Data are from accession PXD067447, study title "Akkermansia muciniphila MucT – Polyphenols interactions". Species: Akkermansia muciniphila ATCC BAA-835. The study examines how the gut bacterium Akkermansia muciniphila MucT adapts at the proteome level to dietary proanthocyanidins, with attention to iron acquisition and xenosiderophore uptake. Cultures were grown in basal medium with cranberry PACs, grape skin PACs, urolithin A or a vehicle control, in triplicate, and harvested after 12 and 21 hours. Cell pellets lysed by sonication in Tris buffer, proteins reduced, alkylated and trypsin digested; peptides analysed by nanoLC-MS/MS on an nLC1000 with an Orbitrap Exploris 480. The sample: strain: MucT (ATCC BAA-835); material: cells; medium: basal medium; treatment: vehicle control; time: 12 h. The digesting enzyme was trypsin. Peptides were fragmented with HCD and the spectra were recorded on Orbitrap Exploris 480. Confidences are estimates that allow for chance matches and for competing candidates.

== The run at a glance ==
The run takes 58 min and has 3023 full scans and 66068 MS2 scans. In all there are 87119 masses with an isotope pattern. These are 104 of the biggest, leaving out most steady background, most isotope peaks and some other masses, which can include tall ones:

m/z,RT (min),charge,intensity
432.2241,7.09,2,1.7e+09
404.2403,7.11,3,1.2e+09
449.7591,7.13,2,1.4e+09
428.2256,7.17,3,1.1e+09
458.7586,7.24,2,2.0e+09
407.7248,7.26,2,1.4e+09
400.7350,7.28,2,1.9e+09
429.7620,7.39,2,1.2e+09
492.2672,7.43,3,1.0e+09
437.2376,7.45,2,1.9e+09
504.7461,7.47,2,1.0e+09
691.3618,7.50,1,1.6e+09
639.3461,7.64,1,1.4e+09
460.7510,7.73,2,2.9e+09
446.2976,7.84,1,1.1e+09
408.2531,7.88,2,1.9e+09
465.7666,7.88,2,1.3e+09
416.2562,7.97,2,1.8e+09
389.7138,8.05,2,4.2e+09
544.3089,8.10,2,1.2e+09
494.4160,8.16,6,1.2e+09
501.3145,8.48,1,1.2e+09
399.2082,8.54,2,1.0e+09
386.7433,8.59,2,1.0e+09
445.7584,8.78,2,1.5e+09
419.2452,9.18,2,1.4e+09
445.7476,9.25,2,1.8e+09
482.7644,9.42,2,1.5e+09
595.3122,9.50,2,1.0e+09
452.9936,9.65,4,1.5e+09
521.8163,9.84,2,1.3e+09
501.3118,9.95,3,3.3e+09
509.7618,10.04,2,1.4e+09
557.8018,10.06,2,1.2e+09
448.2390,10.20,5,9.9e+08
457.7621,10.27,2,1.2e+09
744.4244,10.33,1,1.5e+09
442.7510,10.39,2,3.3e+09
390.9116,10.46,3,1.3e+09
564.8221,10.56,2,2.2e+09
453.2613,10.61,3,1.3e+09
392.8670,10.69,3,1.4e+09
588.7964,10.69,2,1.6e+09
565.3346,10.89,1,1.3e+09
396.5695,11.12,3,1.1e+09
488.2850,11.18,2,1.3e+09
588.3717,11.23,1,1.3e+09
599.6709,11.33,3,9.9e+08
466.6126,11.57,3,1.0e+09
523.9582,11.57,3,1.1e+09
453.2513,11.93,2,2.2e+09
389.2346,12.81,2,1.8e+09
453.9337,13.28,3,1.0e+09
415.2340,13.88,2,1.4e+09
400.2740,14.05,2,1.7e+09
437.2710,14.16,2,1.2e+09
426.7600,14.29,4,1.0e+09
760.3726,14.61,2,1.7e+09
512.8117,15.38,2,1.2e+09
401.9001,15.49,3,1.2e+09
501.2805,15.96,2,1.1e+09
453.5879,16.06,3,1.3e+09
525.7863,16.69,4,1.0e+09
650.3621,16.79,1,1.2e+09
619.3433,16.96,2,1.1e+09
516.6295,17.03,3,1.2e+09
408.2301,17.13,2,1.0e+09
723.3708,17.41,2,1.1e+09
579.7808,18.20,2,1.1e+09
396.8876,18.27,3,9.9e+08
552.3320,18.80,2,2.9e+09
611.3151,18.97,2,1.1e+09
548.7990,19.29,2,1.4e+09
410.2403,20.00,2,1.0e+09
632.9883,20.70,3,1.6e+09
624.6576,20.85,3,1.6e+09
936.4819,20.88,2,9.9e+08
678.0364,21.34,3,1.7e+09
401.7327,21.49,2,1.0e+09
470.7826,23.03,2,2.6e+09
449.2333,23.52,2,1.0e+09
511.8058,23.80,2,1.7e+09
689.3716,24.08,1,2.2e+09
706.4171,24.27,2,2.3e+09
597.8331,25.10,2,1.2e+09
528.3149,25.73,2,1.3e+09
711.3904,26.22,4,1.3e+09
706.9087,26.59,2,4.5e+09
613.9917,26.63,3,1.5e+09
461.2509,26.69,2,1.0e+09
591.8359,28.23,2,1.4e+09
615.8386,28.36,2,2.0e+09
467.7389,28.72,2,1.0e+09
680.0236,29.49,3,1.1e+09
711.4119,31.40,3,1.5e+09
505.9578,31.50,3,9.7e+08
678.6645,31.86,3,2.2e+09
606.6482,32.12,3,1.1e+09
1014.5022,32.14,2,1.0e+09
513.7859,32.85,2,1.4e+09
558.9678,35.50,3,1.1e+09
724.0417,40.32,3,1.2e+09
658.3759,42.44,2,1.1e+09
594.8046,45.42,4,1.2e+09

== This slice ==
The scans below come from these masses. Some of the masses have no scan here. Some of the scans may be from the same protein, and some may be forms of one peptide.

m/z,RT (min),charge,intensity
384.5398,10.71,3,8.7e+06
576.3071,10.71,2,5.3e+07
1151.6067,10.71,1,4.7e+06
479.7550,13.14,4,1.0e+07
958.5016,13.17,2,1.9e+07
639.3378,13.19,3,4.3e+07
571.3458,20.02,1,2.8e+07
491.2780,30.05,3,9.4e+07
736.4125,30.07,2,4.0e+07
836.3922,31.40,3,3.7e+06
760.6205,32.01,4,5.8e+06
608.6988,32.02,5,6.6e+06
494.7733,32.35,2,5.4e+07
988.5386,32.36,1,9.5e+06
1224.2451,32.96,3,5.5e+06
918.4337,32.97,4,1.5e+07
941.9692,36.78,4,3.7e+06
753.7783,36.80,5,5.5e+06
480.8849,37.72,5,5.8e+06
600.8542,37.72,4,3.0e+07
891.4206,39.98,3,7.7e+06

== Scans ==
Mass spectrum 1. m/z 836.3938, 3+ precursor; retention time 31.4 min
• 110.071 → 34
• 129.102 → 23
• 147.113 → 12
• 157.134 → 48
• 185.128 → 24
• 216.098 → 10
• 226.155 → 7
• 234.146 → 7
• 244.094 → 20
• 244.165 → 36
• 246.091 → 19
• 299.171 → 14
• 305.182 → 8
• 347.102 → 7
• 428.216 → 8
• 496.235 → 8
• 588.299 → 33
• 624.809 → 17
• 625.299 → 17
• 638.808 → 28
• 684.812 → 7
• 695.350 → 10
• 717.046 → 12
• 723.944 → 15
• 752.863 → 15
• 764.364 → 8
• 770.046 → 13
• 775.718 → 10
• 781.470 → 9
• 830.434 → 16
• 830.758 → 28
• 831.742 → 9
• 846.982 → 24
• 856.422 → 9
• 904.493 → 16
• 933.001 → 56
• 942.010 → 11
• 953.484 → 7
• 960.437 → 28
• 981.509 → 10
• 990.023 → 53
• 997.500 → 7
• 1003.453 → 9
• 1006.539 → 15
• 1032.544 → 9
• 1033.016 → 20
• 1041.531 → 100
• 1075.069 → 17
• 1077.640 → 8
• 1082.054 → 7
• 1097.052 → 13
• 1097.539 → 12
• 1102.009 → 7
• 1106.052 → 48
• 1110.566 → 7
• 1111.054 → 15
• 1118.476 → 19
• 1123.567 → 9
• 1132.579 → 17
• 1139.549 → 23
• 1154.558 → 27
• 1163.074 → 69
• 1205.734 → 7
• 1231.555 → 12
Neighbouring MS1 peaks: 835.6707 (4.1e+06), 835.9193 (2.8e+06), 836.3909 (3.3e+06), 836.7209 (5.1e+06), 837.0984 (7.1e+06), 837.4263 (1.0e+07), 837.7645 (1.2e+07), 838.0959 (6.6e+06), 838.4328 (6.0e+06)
Candidate: LDESRAPSPWHIDWNDPADASK
Match probability: 0.90
Protein: Peptidase M16 domain protein (Amuc_0576, B2UPD6)
Fragment matches: imm H = 110.071; y1-H2O = 129.102; y1 = 147.113; y2 = 234.146; y3 = 305.182; y6 = 588.299; b11++ = 638.808; y12++ = 684.812; b12++ = 695.350; b13++ = 752.863; b8 = 856.422; b16++ = 960.437; y9 = 1003.453; y10 = 1118.476; b10 = 1139.549; y11 = 1231.555
Probable co-eluting peptide: ALNECNGDMDAAVKYLREKGIAK (3+), giving b2 = 185.128; b3 = 299.171; b4 = 428.216; y9 = 1077.640; y10 = 1205.734

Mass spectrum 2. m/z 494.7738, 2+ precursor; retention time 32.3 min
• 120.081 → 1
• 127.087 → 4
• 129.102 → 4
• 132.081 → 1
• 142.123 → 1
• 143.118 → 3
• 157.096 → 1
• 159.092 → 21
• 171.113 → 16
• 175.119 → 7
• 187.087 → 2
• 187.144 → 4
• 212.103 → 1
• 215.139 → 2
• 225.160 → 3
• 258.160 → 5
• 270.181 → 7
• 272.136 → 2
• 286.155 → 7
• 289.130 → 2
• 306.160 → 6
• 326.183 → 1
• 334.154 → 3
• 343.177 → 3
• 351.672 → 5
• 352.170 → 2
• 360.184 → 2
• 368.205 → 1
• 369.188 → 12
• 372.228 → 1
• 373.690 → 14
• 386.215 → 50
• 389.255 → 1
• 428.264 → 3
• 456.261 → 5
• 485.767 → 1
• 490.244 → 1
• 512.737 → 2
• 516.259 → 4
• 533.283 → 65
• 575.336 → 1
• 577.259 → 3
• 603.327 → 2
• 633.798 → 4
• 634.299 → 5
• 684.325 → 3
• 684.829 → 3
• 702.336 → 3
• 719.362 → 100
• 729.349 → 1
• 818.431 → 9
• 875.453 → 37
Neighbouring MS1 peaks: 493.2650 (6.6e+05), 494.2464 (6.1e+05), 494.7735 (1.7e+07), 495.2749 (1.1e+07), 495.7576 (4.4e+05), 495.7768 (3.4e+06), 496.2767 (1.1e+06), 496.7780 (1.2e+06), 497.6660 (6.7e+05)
Candidate: LGVWFPNR
Match probability: 0.99
Protein: Peptidase M16 domain protein (Amuc_0576, B2UPD6)
Fragment matches: imm F = 120.081; internal GV-CO = 129.102; a2 = 143.118; internal GV = 157.096; imm W = 159.092; b2 = 171.113; y1 = 175.119; internal PN = 212.103; internal VW-CO = 258.160; b3 = 270.181; y2-NH3 = 272.136; internal VW = 286.155; internal WF-CO = 306.160; internal WF = 334.154; internal GVW = 343.177; y5-NH3++ = 351.672; y5++ = 360.184; y3-H2O = 368.205; y3-NH3 = 369.188; y3 = 386.215; a4 = 428.264; b4 = 456.261; prec-H2O++ = 485.767; internal GVWF = 490.244; y4-NH3 = 516.259; y4 = 533.283; a5 = 575.336; b5 = 603.327; y5-NH3 = 702.336; y5 = 719.362; y6 = 818.431; y7 = 875.453

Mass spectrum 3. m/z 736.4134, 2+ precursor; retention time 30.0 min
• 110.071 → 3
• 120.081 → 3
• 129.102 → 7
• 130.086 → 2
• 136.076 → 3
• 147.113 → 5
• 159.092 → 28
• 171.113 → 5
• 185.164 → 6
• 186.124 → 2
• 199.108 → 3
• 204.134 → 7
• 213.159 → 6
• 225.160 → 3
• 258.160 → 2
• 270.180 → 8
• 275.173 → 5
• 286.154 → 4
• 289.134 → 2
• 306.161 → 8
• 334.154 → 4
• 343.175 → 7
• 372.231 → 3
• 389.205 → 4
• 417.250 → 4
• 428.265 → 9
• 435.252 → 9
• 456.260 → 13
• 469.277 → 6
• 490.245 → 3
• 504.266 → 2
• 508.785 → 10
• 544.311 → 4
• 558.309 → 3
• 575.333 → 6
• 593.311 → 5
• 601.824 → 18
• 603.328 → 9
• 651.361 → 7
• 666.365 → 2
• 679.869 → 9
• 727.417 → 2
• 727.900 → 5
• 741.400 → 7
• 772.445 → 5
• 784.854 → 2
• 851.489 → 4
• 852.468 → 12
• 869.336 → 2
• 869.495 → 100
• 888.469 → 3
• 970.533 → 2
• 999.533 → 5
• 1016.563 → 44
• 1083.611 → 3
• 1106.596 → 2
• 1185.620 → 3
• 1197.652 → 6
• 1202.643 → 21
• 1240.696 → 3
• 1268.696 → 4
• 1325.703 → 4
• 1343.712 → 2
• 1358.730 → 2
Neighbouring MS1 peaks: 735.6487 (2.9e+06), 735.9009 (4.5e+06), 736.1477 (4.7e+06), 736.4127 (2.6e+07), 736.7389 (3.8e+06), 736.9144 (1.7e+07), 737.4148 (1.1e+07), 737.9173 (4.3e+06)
Compared with scan 2, this peptide measures about 483.28 Da heavier. Shared peaks include scan 2's b2, b3, b4 and b5. Moved by the same mass, divided by the ion's charge: scan 2's y3 to 869.495 (y8 here), y4 to 1016.563 (y9 here), y5 to 1202.643 (y10 here), y5++ to 601.824 (y10++ here), y7 to 1358.730 (y12 here).
Candidate: LGVWFPNRINAGK
Match probability: 0.99
Protein: Peptidase M16 domain protein (Amuc_0576, B2UPD6)
Fragment matches: imm F = 120.081; y1-H2O = 129.102; y1-NH3 = 130.086; y1 = 147.113; imm W = 159.092; b2 = 171.113; y2-H2O = 186.124; y2 = 204.134; internal VW-CO = 258.160; b3 = 270.180; y3 = 275.173; internal VW = 286.154; internal WF-CO = 306.161; internal WF = 334.154; internal GVW = 343.175; a4 = 428.265; y8++ = 435.252; b4 = 456.260; internal GVWF = 490.245; y9++ = 508.785; a5 = 575.333; y10-NH3++ = 593.311; y10++ = 601.824; b5 = 603.328; y11++ = 651.361; internal PNRINA = 666.365; y12++ = 679.869; prec-NH3++ = 727.900; y7 = 772.445; y8-NH3 = 852.468; y8 = 869.495; b8 = 970.533; y9-NH3 = 999.533; y9 = 1016.563; b9 = 1083.611; y10-NH3 = 1185.620; b10 = 1197.652; y10 = 1202.643; a11 = 1240.696; b11 = 1268.696; b12 = 1325.703; y12 = 1358.730

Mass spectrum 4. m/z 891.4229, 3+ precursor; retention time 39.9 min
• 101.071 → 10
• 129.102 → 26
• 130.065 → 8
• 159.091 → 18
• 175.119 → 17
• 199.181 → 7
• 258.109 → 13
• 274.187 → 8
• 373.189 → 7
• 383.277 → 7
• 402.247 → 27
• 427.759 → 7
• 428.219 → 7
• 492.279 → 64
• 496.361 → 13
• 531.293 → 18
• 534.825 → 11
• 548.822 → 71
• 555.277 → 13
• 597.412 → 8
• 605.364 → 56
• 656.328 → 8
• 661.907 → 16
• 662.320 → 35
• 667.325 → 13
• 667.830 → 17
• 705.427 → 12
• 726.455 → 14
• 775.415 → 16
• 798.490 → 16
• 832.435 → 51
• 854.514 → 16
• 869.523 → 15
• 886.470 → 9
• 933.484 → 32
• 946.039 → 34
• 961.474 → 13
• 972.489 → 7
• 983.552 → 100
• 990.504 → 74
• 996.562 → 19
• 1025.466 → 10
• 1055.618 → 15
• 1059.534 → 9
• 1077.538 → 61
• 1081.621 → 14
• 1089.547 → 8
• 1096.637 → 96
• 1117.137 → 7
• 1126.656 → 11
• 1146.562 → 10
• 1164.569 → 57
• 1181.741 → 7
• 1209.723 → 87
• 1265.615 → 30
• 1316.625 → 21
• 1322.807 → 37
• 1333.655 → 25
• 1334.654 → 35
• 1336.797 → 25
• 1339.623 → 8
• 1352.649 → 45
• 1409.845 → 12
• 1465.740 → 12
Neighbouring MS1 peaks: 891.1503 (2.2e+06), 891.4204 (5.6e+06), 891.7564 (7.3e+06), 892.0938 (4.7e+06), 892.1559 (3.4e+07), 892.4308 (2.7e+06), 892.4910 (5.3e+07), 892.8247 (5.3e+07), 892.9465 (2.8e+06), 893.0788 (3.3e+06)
Candidate: FKDSMSITDWQPFQYLEQHGSK
Match probability: 0.60
Protein: Peptidase M16 domain protein (Amuc_0576, B2UPD6), if the peptide is right
Fragment matches: imm Q = 101.071; y1-H2O = 129.102; imm W = 159.091; b3-H2O = 373.189; y4 = 428.219; y11++ = 667.325; y11++ iso1 = 667.830; y8 = 961.474; b9 = 1025.466; y9 = 1089.547; y11-NH3 = 1316.625; y11 = 1333.655; y11 iso1 = 1334.654; b11 = 1339.623
Probable co-eluting peptide: RILLTEQEILLSTSSGTGLMEGAVR (3+), giving y1 = 175.119; y2 = 274.187; b3 = 383.277; y4 = 402.247; b4 = 496.361; y5 = 531.293; b5 = 597.412; b6 = 726.455; y7 = 775.415; y8 = 832.435; b7 = 854.514; y9 = 933.484; b8 = 983.552; y10 = 990.504; y11 = 1077.538; b9 = 1096.637; y12 = 1164.569; b10 = 1209.723; y13 = 1265.615; b11 = 1322.807; y14 = 1352.649; b12 = 1409.845; y15 = 1465.740

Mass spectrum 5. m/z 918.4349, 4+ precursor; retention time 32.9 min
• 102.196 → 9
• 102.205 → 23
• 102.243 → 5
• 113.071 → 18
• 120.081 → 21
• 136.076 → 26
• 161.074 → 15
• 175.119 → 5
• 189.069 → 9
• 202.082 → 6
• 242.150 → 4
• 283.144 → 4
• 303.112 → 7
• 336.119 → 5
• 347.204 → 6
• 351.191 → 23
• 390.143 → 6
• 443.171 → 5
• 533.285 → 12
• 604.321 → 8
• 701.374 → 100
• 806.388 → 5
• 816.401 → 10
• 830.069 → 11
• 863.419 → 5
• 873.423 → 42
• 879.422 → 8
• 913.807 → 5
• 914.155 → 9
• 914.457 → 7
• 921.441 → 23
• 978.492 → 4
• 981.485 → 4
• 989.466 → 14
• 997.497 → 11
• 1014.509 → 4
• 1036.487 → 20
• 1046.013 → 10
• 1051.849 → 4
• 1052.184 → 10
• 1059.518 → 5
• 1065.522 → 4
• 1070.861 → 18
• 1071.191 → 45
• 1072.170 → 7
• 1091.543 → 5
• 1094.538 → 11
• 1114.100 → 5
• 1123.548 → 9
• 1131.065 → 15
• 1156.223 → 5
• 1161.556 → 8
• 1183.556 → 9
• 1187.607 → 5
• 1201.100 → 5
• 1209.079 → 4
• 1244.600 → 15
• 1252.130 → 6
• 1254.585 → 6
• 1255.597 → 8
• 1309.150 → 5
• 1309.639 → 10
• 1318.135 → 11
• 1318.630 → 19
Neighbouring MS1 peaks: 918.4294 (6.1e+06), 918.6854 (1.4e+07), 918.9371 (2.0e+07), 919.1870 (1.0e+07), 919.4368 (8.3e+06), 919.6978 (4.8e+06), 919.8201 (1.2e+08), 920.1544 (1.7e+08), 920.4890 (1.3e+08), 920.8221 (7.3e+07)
Candidate: GMNSAGYGMGKDQLGLIHDRDTVAFYGDPAWTAR
Match probability: 0.99
Protein: Peptidase M16 domain protein (Amuc_0576, B2UPD6)
Fragment matches: imm F = 120.081; imm Y = 136.076; a2 = 161.074; y1 = 175.119; b2 = 189.069; internal NS = 202.082; internal QL = 242.150; b3 = 303.112; internal YGD = 336.119; y3 = 347.204; y6++ = 351.191; b4 = 390.143; b5-H2O = 443.171; y4 = 533.285; y5 = 604.321; y6 = 701.374; b23+++ = 806.388; y7 = 816.401; b24+++ = 830.069; y15++ = 863.419; y8 = 873.423; y26+++ = 978.492; y17++ = 989.466; y27+++ = 997.497; y9 = 1036.487; y18++ = 1046.013; y28+++ = 1051.849; y28+++ iso1 = 1052.184; y29+++ = 1070.861; y29+++ iso1 = 1071.191; y30+++ = 1094.538; y31+++ = 1123.548; y20++ = 1131.065; y32+++ = 1161.556; y10 = 1183.556; y21++ = 1187.607; b23++ = 1209.079; b24++ = 1244.600; y11 = 1254.585; y11 iso1 = 1255.597; y23++ = 1309.150; b25++ = 1318.135; b25++ iso1 = 1318.630

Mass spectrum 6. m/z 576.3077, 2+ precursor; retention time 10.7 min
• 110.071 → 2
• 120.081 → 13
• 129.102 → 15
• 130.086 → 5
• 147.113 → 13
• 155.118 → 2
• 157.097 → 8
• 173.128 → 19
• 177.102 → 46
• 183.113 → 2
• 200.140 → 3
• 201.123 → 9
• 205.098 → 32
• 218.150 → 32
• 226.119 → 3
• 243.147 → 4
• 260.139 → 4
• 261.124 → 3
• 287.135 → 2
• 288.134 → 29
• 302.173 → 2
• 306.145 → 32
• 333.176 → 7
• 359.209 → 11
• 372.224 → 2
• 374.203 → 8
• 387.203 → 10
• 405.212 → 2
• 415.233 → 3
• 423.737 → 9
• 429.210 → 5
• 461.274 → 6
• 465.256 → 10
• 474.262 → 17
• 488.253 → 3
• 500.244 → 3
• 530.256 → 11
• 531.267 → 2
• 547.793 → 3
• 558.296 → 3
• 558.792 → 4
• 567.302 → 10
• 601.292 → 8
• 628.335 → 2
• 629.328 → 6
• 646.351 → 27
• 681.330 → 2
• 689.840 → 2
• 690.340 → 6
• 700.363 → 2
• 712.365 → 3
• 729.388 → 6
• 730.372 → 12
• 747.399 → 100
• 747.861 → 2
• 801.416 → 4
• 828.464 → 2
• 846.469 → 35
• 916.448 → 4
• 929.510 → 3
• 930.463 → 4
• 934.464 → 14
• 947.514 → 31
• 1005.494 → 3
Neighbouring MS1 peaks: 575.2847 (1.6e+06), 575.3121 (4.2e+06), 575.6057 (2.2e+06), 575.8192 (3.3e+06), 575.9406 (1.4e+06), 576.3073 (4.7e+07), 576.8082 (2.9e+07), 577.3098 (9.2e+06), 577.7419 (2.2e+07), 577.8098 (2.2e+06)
Candidate: GFTVTANKDAK
Match probability: 0.99
Protein: Peptidase M16 domain protein (Amuc_0576, B2UPD6)
Fragment matches: imm F = 120.081; y1-H2O = 129.102; y1-NH3 = 130.086; y1 = 147.113; a2 = 177.102; y2-H2O = 200.140; y2-NH3 = 201.123; b2 = 205.098; y2 = 218.150; internal NK = 243.147; internal TAN = 287.135; b3-H2O = 288.134; internal TVT = 302.173; b3 = 306.145; y3 = 333.176; y7++ = 374.203; b4-H2O = 387.203; b4 = 405.212; internal TANK = 415.233; y8++ = 423.737; internal ANKD = 429.210; y4 = 461.274; y9-H2O++ = 465.256; y9++ = 474.262; b5-H2O = 488.253; y10++ = 547.793; prec-H2O++ = 567.302; y6-H2O = 628.335; y6-NH3 = 629.328; y6 = 646.351; y7-H2O = 729.388; y7-NH3 = 730.372; y7 = 747.399; y8-H2O = 828.464; y8 = 846.469; b9-H2O = 916.448; y9-H2O = 929.510; b9 = 934.464; y9 = 947.514; b10 = 1005.494

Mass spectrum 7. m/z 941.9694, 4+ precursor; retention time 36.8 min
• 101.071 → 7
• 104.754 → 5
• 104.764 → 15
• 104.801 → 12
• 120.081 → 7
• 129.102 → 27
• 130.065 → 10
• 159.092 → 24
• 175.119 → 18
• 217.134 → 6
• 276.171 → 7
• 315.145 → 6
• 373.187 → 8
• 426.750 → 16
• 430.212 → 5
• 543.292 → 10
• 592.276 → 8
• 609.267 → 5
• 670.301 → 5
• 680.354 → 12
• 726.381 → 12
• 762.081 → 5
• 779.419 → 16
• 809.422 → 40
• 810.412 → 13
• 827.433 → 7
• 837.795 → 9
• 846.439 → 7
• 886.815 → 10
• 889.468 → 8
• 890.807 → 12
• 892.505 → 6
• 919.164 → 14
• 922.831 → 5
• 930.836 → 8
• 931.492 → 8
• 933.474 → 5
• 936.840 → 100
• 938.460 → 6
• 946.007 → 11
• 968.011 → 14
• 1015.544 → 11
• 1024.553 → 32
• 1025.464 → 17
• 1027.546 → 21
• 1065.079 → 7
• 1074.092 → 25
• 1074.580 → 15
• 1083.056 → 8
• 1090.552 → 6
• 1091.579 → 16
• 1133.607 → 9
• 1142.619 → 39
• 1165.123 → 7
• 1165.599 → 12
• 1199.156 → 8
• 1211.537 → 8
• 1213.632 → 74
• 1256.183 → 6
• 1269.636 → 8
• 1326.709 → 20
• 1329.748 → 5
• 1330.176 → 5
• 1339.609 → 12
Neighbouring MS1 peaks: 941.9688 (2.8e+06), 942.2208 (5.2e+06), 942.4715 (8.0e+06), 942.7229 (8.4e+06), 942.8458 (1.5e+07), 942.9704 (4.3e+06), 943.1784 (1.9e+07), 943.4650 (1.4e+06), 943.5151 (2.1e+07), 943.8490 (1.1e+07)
Candidate: FKDSMSITDWQPFQYLEQHGSKGKVTPAFYTK
Match probability: 0.90
Protein: Peptidase M16 domain protein (Amuc_0576, B2UPD6)
Fragment matches: imm Q = 101.071; imm F = 120.081; y1-H2O = 129.102; imm W = 159.092; b2 = 276.171; b3-H2O = 373.187; b5 = 609.267; b11++ = 670.301; y6 = 726.381; y21+++ = 809.422; y7-NH3 = 810.412; y7 = 827.433; y16++ = 889.468; y17++ = 946.007; b9 = 1025.464; y18++ = 1027.546; y19-NH3++ = 1083.056; y19++ = 1091.579; y20++ = 1165.123; b10 = 1211.537; y21++ = 1213.632; b11 = 1339.609
Probable co-eluting peptide: APFNLHVLAQEAALAALEDREHVRR (3+), giving y1 = 175.119; b4 = 430.212; b5 = 543.292; b6 = 680.354; b7 = 779.419; b8 = 892.505

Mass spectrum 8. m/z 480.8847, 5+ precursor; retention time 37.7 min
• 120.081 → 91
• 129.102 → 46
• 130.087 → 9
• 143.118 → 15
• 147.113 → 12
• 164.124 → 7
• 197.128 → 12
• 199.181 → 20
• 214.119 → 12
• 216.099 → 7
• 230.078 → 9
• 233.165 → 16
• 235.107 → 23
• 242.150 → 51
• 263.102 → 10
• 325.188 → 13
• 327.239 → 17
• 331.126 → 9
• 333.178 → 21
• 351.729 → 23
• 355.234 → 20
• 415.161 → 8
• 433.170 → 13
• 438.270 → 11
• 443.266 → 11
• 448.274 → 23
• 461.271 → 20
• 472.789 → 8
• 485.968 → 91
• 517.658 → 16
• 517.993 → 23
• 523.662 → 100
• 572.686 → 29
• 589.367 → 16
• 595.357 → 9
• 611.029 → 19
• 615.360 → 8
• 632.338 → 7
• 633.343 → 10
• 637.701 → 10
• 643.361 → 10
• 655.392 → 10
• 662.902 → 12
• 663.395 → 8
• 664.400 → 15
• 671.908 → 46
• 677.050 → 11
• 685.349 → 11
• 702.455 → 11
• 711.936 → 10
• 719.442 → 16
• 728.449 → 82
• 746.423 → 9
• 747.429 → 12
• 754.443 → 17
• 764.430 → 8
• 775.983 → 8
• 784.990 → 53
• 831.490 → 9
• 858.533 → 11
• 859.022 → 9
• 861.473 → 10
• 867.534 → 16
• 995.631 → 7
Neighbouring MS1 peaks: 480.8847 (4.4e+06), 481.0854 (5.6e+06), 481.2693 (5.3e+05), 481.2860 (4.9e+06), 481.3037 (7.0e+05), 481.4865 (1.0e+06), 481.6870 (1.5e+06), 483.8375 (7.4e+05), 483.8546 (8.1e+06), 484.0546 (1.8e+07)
Candidate: AGLLTNDFLLLRELELKKGEK
Match probability: 0.99
Protein: Peptidase M16 domain protein (Amuc_0576, B2UPD6)
Fragment matches: imm F = 120.081; y1-H2O = 129.102; y1-NH3 = 130.087; y1 = 147.113; y5+++ = 197.128; internal TN = 216.099; internal ND = 230.078; internal DF-CO = 235.107; b3 = 242.150; internal DF = 263.102; a4 = 327.239; internal TND = 331.126; y3 = 333.178; y6++ = 351.729; b4 = 355.234; b5-H2O = 438.270; y4-H2O = 443.266; y11+++ = 448.274; y4 = 461.271; y8++ = 472.789; y12+++ = 485.968; y13+++ = 523.662; y14+++ = 572.686; y5 = 589.367; y15+++ = 611.029; y10++ = 615.360; b12-H2O++ = 655.392; y11-H2O++ = 662.902; y11-NH3++ = 663.395; y11++ = 671.908; b7 = 685.349; y6 = 702.455; y12-H2O++ = 719.442; y12++ = 728.449; y13-H2O++ = 775.983; y13++ = 784.990; y7 = 831.490; y14++ = 858.533

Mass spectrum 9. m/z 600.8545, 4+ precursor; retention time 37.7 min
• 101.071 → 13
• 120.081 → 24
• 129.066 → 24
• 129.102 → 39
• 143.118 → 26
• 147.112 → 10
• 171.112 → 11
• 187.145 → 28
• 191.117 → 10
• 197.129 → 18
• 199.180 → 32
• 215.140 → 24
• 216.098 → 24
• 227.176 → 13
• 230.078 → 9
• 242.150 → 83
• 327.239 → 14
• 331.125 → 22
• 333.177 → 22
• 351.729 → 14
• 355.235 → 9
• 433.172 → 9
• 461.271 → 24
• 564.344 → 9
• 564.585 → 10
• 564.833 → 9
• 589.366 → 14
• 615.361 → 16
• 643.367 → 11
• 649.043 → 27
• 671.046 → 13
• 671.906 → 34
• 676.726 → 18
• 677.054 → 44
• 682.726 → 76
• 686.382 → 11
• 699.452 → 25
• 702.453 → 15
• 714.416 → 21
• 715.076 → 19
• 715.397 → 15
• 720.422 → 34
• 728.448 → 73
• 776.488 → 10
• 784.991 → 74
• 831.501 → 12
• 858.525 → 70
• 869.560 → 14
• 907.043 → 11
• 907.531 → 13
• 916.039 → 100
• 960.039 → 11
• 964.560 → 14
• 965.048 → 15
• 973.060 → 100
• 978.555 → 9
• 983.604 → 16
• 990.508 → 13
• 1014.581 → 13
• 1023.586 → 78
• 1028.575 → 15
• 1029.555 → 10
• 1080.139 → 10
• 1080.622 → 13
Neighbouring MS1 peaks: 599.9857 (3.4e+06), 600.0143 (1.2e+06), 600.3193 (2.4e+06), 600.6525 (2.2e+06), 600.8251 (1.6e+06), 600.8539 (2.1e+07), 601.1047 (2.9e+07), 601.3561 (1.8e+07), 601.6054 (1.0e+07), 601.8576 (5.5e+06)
Same neutral mass as scan 8, at another charge and at about the same time. The peaks in common include that scan's y6, y6++, y7, y10++, y11++, y12++, y13++ and y14++.
Candidate: AGLLTNDFLLLRELELKKGEK
Match probability: 0.99
Protein: Peptidase M16 domain protein (Amuc_0576, B2UPD6)
Fragment matches: a2 = 101.071; imm F = 120.081; b2 = 129.066; y1-H2O = 129.102; internal GL-CO = 143.118; y1 = 147.112; internal GL = 171.112; internal LT-CO = 187.145; y5+++ = 197.129; internal LL-CO = 199.180; internal LT = 215.140; internal TN = 216.098; internal LL = 227.176; internal ND = 230.078; b3 = 242.150; a4 = 327.239; internal TND = 331.125; y3 = 333.177; y6++ = 351.729; b4 = 355.235; y4 = 461.271; y5 = 589.366; y10++ = 615.361; y16+++ = 649.043; y11++ = 671.906; y17+++ = 682.726; y6 = 702.453; y18+++ = 720.422; y12++ = 728.448; y13++ = 784.991; y7 = 831.501; y14++ = 858.525; y15-NH3++ = 907.531; y15++ = 916.039; y16++ = 973.060; y17-H2O++ = 1014.581; y17++ = 1023.586

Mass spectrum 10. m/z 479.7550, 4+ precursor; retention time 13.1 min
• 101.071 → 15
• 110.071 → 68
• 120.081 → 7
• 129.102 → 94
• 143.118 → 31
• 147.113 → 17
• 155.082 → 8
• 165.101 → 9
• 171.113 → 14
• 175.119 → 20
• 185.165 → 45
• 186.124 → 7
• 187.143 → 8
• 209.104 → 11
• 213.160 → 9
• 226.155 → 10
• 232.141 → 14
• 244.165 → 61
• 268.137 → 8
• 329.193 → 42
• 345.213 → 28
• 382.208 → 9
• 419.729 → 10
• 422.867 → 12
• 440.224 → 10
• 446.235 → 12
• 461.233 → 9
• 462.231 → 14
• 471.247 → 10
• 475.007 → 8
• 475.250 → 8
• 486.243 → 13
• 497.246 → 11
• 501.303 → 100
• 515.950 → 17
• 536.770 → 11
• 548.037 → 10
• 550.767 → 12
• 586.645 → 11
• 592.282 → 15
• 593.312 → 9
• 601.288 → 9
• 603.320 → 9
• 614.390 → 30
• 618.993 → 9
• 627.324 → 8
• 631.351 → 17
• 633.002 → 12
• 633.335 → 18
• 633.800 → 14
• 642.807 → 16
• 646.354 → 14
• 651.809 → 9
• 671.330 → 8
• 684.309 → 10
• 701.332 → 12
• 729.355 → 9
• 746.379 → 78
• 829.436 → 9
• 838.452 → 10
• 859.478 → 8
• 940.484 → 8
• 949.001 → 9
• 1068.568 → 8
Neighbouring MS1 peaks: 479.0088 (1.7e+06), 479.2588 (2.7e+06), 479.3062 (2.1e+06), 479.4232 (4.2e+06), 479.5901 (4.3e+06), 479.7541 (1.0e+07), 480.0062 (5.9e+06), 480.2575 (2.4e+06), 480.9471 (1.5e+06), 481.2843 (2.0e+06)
Candidate: GLKEQDKGDETTLGVTPK
Match probability: 0.99
Protein: Peptidase M16 domain protein (Amuc_0576, B2UPD6)
Fragment matches: imm Q = 101.071; y1-H2O = 129.102; a2 = 143.118; y1 = 147.113; b2 = 171.113; y2-H2O = 226.155; y2 = 244.165; y3 = 345.213; b8-H2O++ = 419.729; prec-H2O++++ = 475.250; b9++ = 486.243; y5 = 501.303; b10++ = 550.767; b11-H2O++ = 592.282; b11++ = 601.288; y6 = 614.390; b12-H2O++ = 642.807; b12++ = 651.809; b6 = 671.330

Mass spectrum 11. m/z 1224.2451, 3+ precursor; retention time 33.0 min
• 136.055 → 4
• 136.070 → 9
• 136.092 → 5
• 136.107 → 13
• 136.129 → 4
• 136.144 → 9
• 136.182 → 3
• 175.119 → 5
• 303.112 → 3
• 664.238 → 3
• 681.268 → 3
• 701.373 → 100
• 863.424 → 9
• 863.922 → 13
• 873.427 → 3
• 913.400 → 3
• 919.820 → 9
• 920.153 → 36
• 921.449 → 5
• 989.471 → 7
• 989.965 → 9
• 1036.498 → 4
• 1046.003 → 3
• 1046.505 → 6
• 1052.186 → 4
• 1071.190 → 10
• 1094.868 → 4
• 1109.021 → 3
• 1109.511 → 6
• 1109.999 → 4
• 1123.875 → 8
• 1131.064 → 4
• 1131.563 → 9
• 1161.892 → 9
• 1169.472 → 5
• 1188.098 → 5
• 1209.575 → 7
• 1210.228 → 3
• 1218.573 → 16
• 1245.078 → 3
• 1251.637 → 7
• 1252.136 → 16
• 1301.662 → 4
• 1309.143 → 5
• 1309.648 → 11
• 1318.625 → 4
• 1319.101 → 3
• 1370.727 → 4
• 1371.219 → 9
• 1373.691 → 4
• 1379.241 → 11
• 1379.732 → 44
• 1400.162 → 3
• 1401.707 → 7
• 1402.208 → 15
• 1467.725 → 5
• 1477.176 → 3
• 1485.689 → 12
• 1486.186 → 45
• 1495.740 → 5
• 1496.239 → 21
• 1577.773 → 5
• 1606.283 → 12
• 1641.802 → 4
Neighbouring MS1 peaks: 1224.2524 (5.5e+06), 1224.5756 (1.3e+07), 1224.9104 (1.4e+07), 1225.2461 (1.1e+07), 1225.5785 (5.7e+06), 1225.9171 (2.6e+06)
Same neutral mass as scan 5, at another charge and at about the same time. Shared peaks include that scan's y6, y8, y9, y15++, y17++, y18++, y20++ and y23++.
Candidate: GMNSAGYGMGKDQLGLIHDRDTVAFYGDPAWTAR
Match probability: 0.90
Protein: Peptidase M16 domain protein (Amuc_0576, B2UPD6)
Fragment matches: y1 = 175.119; b3 = 303.112; b7-NH3 = 664.238; b7 = 681.268; y6 = 701.373; y15++ = 863.424; y15++ iso1 = 863.922; y8 = 873.427; y17++ = 989.471; y17++ iso1 = 989.965; y9 = 1036.498; y18++ = 1046.003; y18++ iso1 = 1046.505; b21++ = 1109.021; y20++ = 1131.064; y20++ iso1 = 1131.563; b12 = 1169.472; prec-NH3+++ = 1218.573; y22++ = 1251.637; y22++ iso1 = 1252.136; y23++ = 1309.143; y23++ iso1 = 1309.648; y25++ = 1401.707; y25++ iso1 = 1402.208; b28-NH3++ = 1477.176; b28++ = 1485.689; y27++ = 1495.740

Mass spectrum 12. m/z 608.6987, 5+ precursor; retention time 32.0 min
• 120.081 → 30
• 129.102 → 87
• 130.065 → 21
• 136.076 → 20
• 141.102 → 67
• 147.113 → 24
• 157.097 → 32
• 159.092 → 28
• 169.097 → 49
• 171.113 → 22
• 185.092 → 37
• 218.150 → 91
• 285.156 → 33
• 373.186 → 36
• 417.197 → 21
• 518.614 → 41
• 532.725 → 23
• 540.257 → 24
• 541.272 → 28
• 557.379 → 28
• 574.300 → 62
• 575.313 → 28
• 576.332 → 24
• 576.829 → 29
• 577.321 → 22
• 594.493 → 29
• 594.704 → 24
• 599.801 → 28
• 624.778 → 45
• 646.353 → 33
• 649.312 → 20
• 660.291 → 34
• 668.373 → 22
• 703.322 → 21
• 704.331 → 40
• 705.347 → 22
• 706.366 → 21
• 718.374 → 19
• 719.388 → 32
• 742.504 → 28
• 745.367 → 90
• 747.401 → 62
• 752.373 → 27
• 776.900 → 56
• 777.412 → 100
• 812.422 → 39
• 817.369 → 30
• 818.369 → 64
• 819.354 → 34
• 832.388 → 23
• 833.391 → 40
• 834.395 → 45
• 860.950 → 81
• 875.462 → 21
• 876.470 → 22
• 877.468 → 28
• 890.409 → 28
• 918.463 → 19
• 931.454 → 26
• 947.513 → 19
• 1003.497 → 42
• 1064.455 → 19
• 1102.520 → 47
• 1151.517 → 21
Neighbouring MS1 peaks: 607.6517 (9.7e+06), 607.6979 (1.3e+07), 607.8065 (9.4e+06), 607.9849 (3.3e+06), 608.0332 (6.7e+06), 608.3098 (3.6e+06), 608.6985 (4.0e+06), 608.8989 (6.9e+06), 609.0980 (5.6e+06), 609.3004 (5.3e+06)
Compared with scan 6, this peptide measures about 1887.86 Da heavier. The peaks in common include that scan's y1, y2, y6, y7 and y9.
Candidate: APSPWHIDWNDPADASKGFTVTANKDAK
Match probability: 0.99
Protein: Peptidase M16 domain protein (Amuc_0576, B2UPD6)
Fragment matches: imm F = 120.081; y1-H2O = 129.102; a2 = 141.102; y1 = 147.113; imm W = 159.092; b2 = 169.097; y2 = 218.150; y17+++ = 574.300; y5 = 575.313; y27^5 = 594.493; y6 = 646.353; internal PWHID = 649.312; b11++ = 660.291; y14++ = 719.388; y7 = 747.401; y15++ = 776.900; y16++ = 812.422; y23+++ = 834.395; y17++ = 860.950; y18++ = 918.463; y9 = 947.513

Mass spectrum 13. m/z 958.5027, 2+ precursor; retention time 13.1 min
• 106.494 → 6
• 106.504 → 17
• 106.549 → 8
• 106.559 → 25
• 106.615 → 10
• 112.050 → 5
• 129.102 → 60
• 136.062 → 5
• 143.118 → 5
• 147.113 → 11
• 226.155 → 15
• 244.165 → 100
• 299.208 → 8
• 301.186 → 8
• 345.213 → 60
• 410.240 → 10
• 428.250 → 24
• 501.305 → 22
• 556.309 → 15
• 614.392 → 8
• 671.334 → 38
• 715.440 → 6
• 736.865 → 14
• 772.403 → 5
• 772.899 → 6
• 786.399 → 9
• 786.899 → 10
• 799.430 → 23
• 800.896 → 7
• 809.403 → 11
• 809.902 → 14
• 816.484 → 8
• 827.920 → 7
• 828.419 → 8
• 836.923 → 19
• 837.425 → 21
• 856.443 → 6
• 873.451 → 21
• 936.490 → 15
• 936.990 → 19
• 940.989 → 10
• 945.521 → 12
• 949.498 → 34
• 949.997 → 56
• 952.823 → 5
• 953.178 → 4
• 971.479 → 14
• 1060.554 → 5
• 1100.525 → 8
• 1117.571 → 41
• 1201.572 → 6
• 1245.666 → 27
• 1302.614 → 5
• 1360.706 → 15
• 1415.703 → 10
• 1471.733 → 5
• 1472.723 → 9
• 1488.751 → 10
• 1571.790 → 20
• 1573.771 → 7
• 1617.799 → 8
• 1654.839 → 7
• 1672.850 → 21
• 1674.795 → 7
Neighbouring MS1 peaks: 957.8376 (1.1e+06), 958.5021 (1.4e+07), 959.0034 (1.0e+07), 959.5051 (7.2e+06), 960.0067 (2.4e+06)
Same neutral mass as scan 10, at another charge and at about the same time. Shared peaks include that scan's b6, y1, y2, y3, y5 and y6.
Candidate: GLKEQDKGDETTLGVTPK
Match probability: 0.99
Protein: Peptidase M16 domain protein (Amuc_0576, B2UPD6)
Fragment matches: y1-H2O = 129.102; a2 = 143.118; y1 = 147.113; y2-H2O = 226.155; y2 = 244.165; b3 = 299.208; y3 = 345.213; b4-H2O = 410.240; b4 = 428.250; y5 = 501.305; b5 = 556.309; y6 = 614.392; b6 = 671.334; y7 = 715.440; b14++ = 736.865; b15++ = 786.399; b15++ iso1 = 786.899; b7 = 799.430; y15-NH3++ = 800.896; y15++ = 809.403; y15++ iso1 = 809.902; y8 = 816.484; b16-H2O++ = 827.920; b16-NH3++ = 828.419; b16++ = 836.923; b16++ iso1 = 837.425; b8 = 856.443; y16++ = 873.451; y9 = 945.521; prec-H2O++ = 949.498; prec-NH3++ = 949.997; b9 = 971.479; y10 = 1060.554; b10 = 1100.525; y11 = 1117.571; b11 = 1201.572; y12 = 1245.666; b12 = 1302.614; y13 = 1360.706; b13 = 1415.703; y14-NH3 = 1471.733; b14 = 1472.723; y14 = 1488.751; b15 = 1571.790; y15 = 1617.799; b16-H2O = 1654.839; b16 = 1672.850

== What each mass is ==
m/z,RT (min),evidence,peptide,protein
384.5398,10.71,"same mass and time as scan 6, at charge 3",GFTVTANKDAK,Peptidase M16 domain protein (B2UPD6)
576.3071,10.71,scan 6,GFTVTANKDAK,Peptidase M16 domain protein (B2UPD6)
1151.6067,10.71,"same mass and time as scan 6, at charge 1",GFTVTANKDAK,Peptidase M16 domain protein (B2UPD6)
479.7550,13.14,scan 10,GLKEQDKGDETTLGVTPK,Peptidase M16 domain protein (B2UPD6)
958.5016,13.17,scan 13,GLKEQDKGDETTLGVTPK,Peptidase M16 domain protein (B2UPD6)
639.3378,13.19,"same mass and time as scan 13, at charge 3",GLKEQDKGDETTLGVTPK,Peptidase M16 domain protein (B2UPD6)
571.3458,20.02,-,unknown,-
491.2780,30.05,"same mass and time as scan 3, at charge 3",LGVWFPNRINAGK,Peptidase M16 domain protein (B2UPD6)
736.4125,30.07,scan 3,LGVWFPNRINAGK,Peptidase M16 domain protein (B2UPD6)
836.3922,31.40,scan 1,LDESRAPSPWHIDWNDPADASK,Peptidase M16 domain protein (B2UPD6)
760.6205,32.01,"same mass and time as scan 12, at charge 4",APSPWHIDWNDPADASKGFTVTANKDAK,Peptidase M16 domain protein (B2UPD6)
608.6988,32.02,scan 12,APSPWHIDWNDPADASKGFTVTANKDAK,Peptidase M16 domain protein (B2UPD6)
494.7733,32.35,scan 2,LGVWFPNR,Peptidase M16 domain protein (B2UPD6)
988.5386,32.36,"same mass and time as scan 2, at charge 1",LGVWFPNR,Peptidase M16 domain protein (B2UPD6)
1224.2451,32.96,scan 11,GMNSAGYGMGKDQLGLIHDRDTVAFYGDPAWTAR,Peptidase M16 domain protein (B2UPD6)
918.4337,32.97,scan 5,GMNSAGYGMGKDQLGLIHDRDTVAFYGDPAWTAR,Peptidase M16 domain protein (B2UPD6)
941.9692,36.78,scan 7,FKDSMSITDWQPFQYLEQHGSKGKVTPAFYTK,Peptidase M16 domain protein (B2UPD6)
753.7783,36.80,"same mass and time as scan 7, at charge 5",FKDSMSITDWQPFQYLEQHGSKGKVTPAFYTK,Peptidase M16 domain protein (B2UPD6)
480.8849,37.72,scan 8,AGLLTNDFLLLRELELKKGEK,Peptidase M16 domain protein (B2UPD6)
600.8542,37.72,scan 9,AGLLTNDFLLLRELELKKGEK,Peptidase M16 domain protein (B2UPD6)
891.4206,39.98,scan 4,FKDSMSITDWQPFQYLEQHGSK (uncertain),"Peptidase M16 domain protein (B2UPD6), if the peptide is right"

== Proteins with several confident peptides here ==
- Scans 1, 2, 3, 5, 6, 7, 8, 9, 10, 11, 12 and 13: 9 peptides of Peptidase M16 domain protein (Amuc_0576, B2UPD6). These scans cover residues 1079-1128, 1320-1386, 1389-1401 and 1416-1436 of its 1442 residues. Scan 4 may belong here too.